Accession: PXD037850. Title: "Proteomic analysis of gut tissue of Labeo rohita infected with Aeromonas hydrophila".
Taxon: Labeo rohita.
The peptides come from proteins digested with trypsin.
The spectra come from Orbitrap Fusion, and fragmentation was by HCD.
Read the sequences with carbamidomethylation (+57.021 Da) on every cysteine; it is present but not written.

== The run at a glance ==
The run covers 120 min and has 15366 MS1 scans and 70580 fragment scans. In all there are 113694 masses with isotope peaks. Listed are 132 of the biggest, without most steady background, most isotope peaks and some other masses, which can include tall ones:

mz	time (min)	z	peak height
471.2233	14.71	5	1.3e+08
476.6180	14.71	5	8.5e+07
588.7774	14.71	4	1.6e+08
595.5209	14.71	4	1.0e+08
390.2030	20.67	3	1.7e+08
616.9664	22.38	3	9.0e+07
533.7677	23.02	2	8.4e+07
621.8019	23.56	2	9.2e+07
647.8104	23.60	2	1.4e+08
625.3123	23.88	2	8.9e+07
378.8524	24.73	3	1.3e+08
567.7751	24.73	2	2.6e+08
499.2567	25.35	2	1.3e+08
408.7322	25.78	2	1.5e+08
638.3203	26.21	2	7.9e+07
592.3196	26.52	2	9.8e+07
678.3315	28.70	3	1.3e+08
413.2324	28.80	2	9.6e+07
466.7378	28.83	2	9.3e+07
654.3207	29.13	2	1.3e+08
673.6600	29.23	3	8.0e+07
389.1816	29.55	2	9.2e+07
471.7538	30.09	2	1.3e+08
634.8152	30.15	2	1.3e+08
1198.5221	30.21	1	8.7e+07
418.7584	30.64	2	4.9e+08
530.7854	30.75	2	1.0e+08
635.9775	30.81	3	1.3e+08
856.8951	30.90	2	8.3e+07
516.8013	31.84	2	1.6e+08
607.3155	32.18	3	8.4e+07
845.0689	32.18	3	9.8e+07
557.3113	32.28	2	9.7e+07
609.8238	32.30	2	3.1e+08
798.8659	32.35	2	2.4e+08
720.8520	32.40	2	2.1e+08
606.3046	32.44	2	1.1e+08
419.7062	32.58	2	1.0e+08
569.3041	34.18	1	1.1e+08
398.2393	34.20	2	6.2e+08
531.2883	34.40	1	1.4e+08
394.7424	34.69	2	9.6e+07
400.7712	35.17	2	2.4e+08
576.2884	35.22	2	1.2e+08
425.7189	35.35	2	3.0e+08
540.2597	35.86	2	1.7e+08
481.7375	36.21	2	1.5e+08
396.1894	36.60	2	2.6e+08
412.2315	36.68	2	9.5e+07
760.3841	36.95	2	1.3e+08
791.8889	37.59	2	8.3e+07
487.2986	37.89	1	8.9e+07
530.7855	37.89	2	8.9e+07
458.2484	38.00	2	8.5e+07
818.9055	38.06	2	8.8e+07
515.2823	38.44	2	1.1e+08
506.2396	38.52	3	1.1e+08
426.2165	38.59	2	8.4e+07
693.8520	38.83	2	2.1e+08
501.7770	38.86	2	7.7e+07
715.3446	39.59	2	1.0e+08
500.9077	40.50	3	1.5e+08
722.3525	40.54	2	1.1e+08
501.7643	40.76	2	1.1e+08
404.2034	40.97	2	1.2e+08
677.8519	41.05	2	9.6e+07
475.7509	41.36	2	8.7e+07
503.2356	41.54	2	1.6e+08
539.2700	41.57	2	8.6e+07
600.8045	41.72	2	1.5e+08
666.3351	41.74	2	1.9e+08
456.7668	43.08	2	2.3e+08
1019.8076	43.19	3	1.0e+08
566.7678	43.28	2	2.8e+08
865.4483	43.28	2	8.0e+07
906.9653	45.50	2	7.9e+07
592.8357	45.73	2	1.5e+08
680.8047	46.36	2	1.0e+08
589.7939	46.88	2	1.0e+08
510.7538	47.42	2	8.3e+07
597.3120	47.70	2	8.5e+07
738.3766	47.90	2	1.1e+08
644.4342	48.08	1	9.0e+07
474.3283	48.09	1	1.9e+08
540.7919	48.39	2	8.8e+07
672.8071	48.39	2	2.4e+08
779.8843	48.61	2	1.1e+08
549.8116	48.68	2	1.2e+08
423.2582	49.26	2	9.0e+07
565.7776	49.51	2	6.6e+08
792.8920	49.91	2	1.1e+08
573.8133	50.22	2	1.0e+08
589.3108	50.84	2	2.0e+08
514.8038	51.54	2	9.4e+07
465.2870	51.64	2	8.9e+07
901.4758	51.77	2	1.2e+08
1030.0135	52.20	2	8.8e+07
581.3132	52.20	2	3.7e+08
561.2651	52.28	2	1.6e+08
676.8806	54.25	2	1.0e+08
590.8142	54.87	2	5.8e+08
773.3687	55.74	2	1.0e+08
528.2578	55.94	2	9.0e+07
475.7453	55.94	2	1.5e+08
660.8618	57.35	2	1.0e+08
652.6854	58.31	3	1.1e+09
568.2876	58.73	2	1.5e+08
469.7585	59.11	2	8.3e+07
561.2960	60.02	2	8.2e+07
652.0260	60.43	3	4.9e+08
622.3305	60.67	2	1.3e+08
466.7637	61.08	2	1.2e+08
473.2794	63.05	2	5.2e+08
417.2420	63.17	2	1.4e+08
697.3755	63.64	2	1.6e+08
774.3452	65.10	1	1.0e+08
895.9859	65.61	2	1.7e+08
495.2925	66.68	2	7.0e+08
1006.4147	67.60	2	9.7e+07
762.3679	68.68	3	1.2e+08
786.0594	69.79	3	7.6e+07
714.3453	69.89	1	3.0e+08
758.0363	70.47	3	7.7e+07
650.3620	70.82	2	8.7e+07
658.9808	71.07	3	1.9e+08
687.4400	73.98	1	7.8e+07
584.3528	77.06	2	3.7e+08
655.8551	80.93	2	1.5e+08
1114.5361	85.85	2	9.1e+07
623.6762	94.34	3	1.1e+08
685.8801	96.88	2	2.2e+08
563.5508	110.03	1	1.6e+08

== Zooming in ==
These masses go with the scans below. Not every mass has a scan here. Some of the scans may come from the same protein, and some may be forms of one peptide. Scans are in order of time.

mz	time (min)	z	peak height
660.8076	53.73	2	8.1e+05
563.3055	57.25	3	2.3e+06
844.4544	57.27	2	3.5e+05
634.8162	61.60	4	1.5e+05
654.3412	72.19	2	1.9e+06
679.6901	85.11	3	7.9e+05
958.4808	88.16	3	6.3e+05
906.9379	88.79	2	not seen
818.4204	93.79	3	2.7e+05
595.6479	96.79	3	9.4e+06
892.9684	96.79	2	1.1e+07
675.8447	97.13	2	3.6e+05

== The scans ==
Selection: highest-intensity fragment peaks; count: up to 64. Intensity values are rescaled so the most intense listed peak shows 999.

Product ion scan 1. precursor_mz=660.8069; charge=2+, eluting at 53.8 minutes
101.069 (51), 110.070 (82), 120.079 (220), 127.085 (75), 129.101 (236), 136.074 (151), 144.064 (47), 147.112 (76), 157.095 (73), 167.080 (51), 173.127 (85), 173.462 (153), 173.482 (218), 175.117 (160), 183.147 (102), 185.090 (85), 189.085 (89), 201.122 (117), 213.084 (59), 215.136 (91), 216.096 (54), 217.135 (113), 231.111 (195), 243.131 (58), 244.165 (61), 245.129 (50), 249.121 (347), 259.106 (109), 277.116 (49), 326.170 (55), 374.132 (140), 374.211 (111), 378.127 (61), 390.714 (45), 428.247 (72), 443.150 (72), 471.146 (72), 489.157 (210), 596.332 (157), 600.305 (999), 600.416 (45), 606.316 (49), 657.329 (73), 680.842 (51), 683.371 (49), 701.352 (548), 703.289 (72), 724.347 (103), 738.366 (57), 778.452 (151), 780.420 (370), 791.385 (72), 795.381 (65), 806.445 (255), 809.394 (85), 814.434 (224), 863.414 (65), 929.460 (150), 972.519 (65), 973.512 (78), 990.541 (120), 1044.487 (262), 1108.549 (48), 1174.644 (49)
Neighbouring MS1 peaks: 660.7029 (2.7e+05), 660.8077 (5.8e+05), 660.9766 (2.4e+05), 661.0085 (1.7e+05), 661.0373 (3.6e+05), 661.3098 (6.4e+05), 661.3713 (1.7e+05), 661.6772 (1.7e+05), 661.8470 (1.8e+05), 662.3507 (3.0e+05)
Possible sequences:
1. EFDDLTPEAQR | 0.99
Protein: a variant or close relative of Calcium-transporting ATPase (ROHU_016228, A0A498NKL7)
Matched peaks: 175.117 (y1); 374.211 (y3); 600.305 (y5); 701.352 (y6); 814.434 (y7); 929.460 (y8); 1044.487 (y9); 277.116 (b2); 259.106 (b2-H2O); 374.132 (b3-H2O); 489.157 (b4-H2O); 703.289 (b6-H2O); 249.121 (a2); 215.136 (internal LT); 378.127 (internal FDD); 101.069 (imm(Q)); 120.079 (imm(F))

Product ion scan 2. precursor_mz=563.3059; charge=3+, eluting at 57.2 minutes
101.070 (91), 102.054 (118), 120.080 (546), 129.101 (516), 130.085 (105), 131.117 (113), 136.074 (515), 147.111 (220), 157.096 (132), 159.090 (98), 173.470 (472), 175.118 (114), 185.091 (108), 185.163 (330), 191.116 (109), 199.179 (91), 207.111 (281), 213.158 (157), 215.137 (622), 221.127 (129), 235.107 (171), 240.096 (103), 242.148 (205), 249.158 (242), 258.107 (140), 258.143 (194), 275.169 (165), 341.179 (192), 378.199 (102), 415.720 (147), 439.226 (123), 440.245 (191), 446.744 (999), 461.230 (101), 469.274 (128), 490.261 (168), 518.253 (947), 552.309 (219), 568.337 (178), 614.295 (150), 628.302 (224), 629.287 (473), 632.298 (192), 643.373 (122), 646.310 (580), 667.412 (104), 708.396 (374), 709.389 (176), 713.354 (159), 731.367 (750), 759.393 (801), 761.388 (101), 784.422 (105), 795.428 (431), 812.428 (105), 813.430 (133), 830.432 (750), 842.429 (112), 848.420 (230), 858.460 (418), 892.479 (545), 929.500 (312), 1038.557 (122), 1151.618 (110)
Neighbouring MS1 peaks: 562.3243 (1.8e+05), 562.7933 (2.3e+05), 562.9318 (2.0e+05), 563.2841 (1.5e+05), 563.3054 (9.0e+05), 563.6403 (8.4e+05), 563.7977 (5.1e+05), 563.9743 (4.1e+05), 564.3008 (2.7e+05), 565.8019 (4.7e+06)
Possible sequences:
1. DFKPGSVVVLQGGEQK | 0.99
Protein: Xaa-Pro dipeptidase (ROHU_012542, A0A498LC44)
Matched peaks: 147.111 (y1); 275.169 (y2); 461.230 (y4); 518.253 (y5); 646.310 (y6); 759.393 (y7); 858.460 (y8); 632.298 (b6); 731.367 (b7); 830.432 (b8); 415.720 (b8++); 929.500 (b9); 129.101 (y1-H2O); 130.085 (y1-NH3); 258.143 (y2-NH3); 628.302 (y6-H2O); 629.287 (y6-NH3); 713.354 (b7-H2O); 812.428 (b8-H2O); 235.107 (a2); 185.163 (internal VL-CO); 213.158 (internal VL); 240.096 (internal EQ-H2O); 242.148 (internal LQ); 258.107 (internal EQ); 341.179 (internal PGSV); 440.245 (internal PGSVV); 101.070 (imm(Q)); 102.054 (imm(E)); 120.080 (imm(F))

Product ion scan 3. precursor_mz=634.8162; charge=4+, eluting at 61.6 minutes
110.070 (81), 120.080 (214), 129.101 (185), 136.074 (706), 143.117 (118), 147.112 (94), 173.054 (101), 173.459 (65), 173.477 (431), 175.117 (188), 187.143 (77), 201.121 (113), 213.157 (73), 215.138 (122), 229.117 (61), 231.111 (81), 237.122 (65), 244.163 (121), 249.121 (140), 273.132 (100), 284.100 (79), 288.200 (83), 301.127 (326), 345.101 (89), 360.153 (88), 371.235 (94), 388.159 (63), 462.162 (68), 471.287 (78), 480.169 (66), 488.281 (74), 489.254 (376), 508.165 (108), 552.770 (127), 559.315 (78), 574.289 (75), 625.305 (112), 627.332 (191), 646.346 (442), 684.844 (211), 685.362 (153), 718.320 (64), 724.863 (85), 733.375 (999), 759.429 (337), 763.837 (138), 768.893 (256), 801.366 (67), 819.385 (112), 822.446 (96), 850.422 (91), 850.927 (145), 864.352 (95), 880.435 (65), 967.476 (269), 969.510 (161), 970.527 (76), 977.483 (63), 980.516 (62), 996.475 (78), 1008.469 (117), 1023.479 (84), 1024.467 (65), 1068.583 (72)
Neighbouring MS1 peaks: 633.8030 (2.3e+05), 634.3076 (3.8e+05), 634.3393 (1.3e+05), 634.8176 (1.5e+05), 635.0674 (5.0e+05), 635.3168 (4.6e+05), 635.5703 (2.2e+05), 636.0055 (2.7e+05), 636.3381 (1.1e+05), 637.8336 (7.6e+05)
Possible sequences:
1. EFTITGSTYAPDGQVFHEGKPVR | 0.90
Protein: Calcium-transporting ATPase (ROHU_016228, A0A498NKL7)
Matched peaks: 175.117 (y1); 371.235 (y3); 822.446 (y7); 969.510 (y8); 1068.583 (y9); 627.332 (y11++); 684.844 (y12++); 733.375 (y13++); 489.254 (y13+++); 768.893 (y14++); 850.422 (y15++); 1023.479 (y19++); 724.863 (y13-NH3++); 360.153 (b3-H2O); 574.289 (b5-H2O); 718.320 (b7-H2O); 819.385 (b8-H2O); 249.121 (a2); 173.054 (internal DG); 187.143 (internal TI-CO); 215.138 (internal TI); 110.070 (imm(H)); 120.080 (imm(F)); 136.074 (imm(Y)); 850.927 (y15++ 13C)

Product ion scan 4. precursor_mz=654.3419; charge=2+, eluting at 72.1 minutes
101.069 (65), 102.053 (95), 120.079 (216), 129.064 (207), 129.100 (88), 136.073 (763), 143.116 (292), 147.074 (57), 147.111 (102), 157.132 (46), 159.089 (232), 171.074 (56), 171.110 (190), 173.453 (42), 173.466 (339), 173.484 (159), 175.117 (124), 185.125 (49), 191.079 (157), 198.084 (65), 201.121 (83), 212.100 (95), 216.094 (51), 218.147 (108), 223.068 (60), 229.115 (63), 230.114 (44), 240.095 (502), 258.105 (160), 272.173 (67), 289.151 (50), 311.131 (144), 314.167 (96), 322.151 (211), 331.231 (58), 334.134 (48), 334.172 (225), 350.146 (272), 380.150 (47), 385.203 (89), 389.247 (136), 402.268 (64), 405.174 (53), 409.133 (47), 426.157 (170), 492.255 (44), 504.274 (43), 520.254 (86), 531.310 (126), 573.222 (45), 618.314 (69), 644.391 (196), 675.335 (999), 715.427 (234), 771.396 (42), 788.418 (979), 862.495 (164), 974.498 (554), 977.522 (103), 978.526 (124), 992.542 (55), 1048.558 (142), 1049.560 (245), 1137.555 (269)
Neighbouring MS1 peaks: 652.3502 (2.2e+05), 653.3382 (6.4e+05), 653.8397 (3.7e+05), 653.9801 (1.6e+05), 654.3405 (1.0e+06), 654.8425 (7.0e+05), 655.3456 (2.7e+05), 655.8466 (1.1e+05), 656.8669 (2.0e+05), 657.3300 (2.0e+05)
Possible sequences:
1. AVYWLGNDTLR | 0.99
Protein: Xaa-Pro dipeptidase (ROHU_012542, A0A498LC44)
Matched peaks: 175.117 (y1); 389.247 (y3); 504.274 (y4); 618.314 (y5); 675.335 (y6); 788.418 (y7); 974.498 (y8); 1137.555 (y9); 171.110 (b2); 334.172 (b3); 520.254 (b4); 771.396 (y7-NH3); 143.116 (a2); 492.255 (a4); 322.151 (internal YW-CO); 350.146 (internal YW); 136.073 (imm(Y)); 159.089 (imm(W))
Likely co-fragmented peptide: EQADFAIEALAK (2+), giving 147.111 (y1); 218.147 (y2); 258.105 (b2); 331.231 (y3); 402.268 (y4); 531.310 (y5); 644.391 (y6); 715.427 (y7); 862.495 (y8); 977.522 (y9); 1048.558 (y10)

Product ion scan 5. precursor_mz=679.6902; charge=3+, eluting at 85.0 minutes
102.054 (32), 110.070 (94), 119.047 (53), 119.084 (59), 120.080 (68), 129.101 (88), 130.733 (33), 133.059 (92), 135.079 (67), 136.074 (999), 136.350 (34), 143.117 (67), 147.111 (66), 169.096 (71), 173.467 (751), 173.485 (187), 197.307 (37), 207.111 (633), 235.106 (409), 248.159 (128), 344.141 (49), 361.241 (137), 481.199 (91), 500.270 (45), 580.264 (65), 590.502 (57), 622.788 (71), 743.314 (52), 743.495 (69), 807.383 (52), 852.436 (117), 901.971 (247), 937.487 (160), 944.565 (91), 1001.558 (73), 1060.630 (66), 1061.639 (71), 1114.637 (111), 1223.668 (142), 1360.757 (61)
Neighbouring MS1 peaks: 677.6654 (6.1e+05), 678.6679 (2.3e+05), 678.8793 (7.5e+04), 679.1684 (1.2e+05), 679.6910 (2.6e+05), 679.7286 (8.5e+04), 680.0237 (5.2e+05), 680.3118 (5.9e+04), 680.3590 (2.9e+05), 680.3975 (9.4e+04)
Possible sequences:
1. YAVDEVHYTTDIVAVLTK | 0.99
Protein: Xaa-Pro dipeptidase (ROHU_012542, A0A498LC44)
Matched peaks: 147.111 (y1); 248.159 (y2); 361.241 (y3); 743.495 (y7); 1223.668 (y11); 852.436 (y15++); 901.971 (y16++); 937.487 (y17++); 235.106 (b2); 129.101 (y1-H2O); 207.111 (a2); 344.141 (internal VDE); 481.199 (internal DEVH); 102.054 (imm(E)); 110.070 (imm(H)); 136.074 (imm(Y))

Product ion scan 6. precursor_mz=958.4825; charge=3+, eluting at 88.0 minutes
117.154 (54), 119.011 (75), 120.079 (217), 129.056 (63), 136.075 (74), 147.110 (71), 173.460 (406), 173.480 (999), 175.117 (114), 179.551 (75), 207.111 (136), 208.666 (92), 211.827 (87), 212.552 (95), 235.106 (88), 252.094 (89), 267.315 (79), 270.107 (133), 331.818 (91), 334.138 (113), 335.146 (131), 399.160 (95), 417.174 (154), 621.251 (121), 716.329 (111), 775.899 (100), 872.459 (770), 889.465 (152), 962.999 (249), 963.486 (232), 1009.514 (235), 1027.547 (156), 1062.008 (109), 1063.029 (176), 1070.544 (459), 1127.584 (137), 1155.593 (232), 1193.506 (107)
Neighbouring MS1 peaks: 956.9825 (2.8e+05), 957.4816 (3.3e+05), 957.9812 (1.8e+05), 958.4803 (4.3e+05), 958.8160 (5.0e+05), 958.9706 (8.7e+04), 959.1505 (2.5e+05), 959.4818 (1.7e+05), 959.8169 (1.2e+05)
Possible sequences:
1. EASFEGISQFQVNNSLLHPVIVECR | 0.90
Protein: Xaa-Pro dipeptidase (ROHU_012542, A0A498LC44)
Matched peaks: 175.117 (y1); 335.146 (y2); 872.459 (y7); 1009.514 (y8); 775.899 (y13++); 889.465 (y15++); 962.999 (y16++); 1070.544 (y18++); 1155.593 (y20++); 621.251 (b6); 270.107 (b3-H2O); 417.174 (b4-H2O); 207.111 (internal SF-CO); 235.106 (internal SF); 334.138 (internal FEG); 120.079 (imm(F))

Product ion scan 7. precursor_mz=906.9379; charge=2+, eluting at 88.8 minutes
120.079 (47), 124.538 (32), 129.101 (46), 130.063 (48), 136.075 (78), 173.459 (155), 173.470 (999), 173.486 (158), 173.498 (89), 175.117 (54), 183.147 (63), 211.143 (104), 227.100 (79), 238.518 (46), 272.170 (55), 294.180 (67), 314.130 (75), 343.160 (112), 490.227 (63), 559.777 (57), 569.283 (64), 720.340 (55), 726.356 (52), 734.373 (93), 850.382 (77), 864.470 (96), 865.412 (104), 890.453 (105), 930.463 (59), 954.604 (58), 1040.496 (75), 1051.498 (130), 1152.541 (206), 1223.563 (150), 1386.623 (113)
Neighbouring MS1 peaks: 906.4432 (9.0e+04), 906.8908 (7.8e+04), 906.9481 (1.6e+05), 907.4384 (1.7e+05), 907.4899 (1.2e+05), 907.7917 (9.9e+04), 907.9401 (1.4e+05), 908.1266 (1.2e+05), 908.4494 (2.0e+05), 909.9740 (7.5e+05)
Possible sequences:
1. LPESYATWMGEIYPR | 0.99
Protein: Xaa-Pro dipeptidase (ROHU_012542, A0A498LC44)
Matched peaks: 175.117 (y1); 272.170 (y2); 734.373 (y6); 865.412 (y7); 1051.498 (y8); 1152.541 (y9); 1223.563 (y10); 1386.623 (y11); 850.382 (y14++); 211.143 (b2); 183.147 (a2); 314.130 (internal PES); 136.075 (imm(Y))

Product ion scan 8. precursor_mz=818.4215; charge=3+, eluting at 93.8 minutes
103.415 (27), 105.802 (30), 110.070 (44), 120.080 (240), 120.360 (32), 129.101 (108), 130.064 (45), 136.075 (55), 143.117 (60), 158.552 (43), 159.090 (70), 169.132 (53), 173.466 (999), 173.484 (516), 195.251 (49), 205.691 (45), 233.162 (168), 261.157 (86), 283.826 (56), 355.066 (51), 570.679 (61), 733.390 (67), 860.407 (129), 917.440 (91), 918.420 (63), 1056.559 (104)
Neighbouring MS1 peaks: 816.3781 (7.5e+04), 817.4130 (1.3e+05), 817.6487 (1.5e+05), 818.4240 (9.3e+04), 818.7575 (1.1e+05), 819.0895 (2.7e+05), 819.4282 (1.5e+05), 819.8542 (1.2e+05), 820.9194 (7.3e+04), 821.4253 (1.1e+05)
Possible sequences: unknown

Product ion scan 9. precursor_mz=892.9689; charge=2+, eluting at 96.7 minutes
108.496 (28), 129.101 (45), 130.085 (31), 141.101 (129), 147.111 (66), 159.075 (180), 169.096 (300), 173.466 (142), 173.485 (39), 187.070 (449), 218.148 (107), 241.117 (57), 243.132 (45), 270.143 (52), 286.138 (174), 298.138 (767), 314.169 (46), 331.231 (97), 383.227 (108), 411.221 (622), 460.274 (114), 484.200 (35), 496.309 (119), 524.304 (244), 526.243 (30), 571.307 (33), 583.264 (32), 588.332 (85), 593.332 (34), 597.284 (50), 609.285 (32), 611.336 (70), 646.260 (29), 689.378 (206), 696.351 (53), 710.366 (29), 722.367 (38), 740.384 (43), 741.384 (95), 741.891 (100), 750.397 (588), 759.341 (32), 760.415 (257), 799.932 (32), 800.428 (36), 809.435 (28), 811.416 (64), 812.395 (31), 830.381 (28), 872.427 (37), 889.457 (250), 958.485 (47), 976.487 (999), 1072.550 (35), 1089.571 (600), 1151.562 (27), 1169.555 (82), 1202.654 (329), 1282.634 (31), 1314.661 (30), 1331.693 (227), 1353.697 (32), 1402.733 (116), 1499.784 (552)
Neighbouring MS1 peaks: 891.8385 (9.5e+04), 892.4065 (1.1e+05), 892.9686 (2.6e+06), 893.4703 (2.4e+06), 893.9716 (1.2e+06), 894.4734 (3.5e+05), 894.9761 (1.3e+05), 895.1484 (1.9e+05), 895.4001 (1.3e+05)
Possible sequences:
1. DAVPAELLSEATQELAK | 0.99
Protein: Macrophage migration inhibitory factor (H4Q32_021070, A0ABQ8M590)
Matched peaks: 147.111 (y1); 218.148 (y2); 331.231 (y3); 460.274 (y4); 588.332 (y5); 689.378 (y6); 760.415 (y7); 889.457 (y8); 976.487 (y9); 1089.571 (y10); 1202.654 (y11); 1331.693 (y12); 1402.733 (y13); 1499.784 (y14); 750.397 (y14++); 799.932 (y15++); 187.070 (b2); 286.138 (b3); 583.264 (b6); 696.351 (b7); 809.435 (b8); 129.101 (y1-H2O); 130.085 (y1-NH3); 571.307 (y5-NH3); 872.427 (y8-NH3); 958.485 (y9-H2O); 1072.550 (y10-NH3); 1314.661 (y12-NH3); 741.384 (y14-H2O++); 159.075 (a2); 141.101 (internal PA-CO); 169.096 (internal PA); 243.132 (internal EL); 298.138 (internal PAE); 314.169 (internal AEL); 411.221 (internal PAEL); 524.304 (internal PAELL); 611.336 (internal PAELLS); 741.891 (y14-H2O++ 13C); 800.428 (y15++ 13C)

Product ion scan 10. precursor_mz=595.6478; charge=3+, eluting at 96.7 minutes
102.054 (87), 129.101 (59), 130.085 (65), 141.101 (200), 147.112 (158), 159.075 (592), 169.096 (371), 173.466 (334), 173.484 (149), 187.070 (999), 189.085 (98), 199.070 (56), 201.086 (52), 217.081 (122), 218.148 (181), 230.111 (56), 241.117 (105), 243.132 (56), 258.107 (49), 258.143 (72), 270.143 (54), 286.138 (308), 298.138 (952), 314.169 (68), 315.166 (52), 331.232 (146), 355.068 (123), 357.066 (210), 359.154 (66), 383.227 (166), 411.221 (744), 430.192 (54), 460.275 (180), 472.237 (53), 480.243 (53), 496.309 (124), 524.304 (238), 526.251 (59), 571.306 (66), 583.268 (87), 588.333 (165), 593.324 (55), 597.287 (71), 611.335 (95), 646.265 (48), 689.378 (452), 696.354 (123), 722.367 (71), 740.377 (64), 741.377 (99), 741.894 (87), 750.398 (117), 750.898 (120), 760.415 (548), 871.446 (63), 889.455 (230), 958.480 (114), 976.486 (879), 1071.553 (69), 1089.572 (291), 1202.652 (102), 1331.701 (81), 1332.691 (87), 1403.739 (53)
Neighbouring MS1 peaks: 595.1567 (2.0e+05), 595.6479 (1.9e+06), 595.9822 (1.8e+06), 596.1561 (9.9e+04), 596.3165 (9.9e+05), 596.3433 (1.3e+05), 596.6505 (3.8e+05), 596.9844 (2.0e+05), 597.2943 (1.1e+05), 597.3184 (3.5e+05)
Same neutral mass as scan 9, at another charge and at about the same time. Recurring here: that scan's y6, y7, y8, y9, y10, y11, y12 and y14++.
Possible sequences:
1. DAVPAELLSEATQELAK | 0.99
Protein: Macrophage migration inhibitory factor (H4Q32_021070, A0ABQ8M590)
Matched peaks: 147.112 (y1); 218.148 (y2); 331.232 (y3); 460.275 (y4); 588.333 (y5); 689.378 (y6); 760.415 (y7); 889.455 (y8); 976.486 (y9); 1089.572 (y10); 1202.652 (y11); 1331.701 (y12); 750.398 (y14++); 187.070 (b2); 286.138 (b3); 583.268 (b6); 696.354 (b7); 129.101 (y1-H2O); 130.085 (y1-NH3); 571.306 (y5-NH3); 871.446 (y8-H2O); 958.480 (y9-H2O); 1071.553 (y10-H2O); 159.075 (a2); 258.143 (a3); 141.101 (internal PA-CO); 169.096 (internal PA); 189.085 (internal SE-CO); 199.070 (internal SE-H2O); 201.086 (internal AE); 217.081 (internal SE); 230.111 (internal TQ); 243.132 (internal EL); 258.107 (internal QE); 298.138 (internal PAE); 314.169 (internal AEL); 359.154 (internal TQE); 411.221 (internal PAEL); 430.192 (internal EATQ); 472.237 (internal TQEL); 524.304 (internal PAELL); 611.335 (internal PAELLS); 102.054 (imm(E)); 750.898 (y14++ 13C)

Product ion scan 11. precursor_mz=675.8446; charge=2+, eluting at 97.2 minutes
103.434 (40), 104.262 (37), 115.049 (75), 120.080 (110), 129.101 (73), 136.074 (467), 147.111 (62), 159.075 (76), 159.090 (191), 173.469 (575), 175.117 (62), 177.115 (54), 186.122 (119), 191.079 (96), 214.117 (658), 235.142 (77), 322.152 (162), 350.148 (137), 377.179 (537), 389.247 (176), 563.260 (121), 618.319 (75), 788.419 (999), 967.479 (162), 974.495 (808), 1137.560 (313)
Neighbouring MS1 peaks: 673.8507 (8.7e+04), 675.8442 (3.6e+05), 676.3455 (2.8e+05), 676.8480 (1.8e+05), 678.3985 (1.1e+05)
Relative to scan 4, the neutral mass is about 43.01 Da heavier. Shared peaks include scan 4's y1, y3, y5, y7, y8 and y9. Moved by the same mass: scan 4's b2 to 214.117, b3 to 377.179, b4 to 563.260.
Possible sequences:
1. (carb)-AVYWLGNDTLR | 0.90
Protein: Xaa-Pro dipeptidase (ROHU_012542, A0A498LC44)
Matched peaks: 175.117 (y1); 389.247 (y3); 618.319 (y5); 788.419 (y7); 974.495 (y8); 1137.560 (y9); 115.049 (b1); 214.117 (b2); 377.179 (b3); 563.260 (b4); 186.122 (a2); 322.152 (internal YW-CO); 350.148 (internal YW); 136.074 (imm(Y)); 159.090 (imm(W))

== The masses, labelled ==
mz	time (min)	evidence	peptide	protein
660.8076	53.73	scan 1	EFDDLTPEAQR	a variant or close relative of Calcium-transporting ATPase (A0A498NKL7)
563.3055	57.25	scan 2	DFKPGSVVVLQGGEQK	Xaa-Pro dipeptidase (A0A498LC44)
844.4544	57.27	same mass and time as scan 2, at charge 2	DFKPGSVVVLQGGEQK	Xaa-Pro dipeptidase (A0A498LC44)
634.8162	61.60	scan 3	EFTITGSTYAPDGQVFHEGKPVR	Calcium-transporting ATPase (A0A498NKL7)
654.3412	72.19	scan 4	AVYWLGNDTLR	Xaa-Pro dipeptidase (A0A498LC44)
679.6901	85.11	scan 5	YAVDEVHYTTDIVAVLTK	Xaa-Pro dipeptidase (A0A498LC44)
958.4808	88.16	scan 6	EASFEGISQFQVNNSLLHPVIVECR	Xaa-Pro dipeptidase (A0A498LC44)
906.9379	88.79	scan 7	LPESYATWMGEIYPR	Xaa-Pro dipeptidase (A0A498LC44)
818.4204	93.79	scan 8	unlabelled	-
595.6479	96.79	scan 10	DAVPAELLSEATQELAK	Macrophage migration inhibitory factor (A0ABQ8M590)
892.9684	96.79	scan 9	DAVPAELLSEATQELAK	Macrophage migration inhibitory factor (A0ABQ8M590)
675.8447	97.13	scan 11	(carb)-AVYWLGNDTLR	Xaa-Pro dipeptidase (A0A498LC44)

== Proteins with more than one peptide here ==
- Scans 1 and 3: 2 peptides of Calcium-transporting ATPase (ROHU_016228, A0A498NKL7) or of its close relatives.
- Scans 2, 4, 5, 6, 7 and 11: 5 peptides of Xaa-Pro dipeptidase (ROHU_012542, A0A498LC44). These scans cover residues 154-164, 186-201, 247-261, 268-285 and 307-331 of its 642 residues.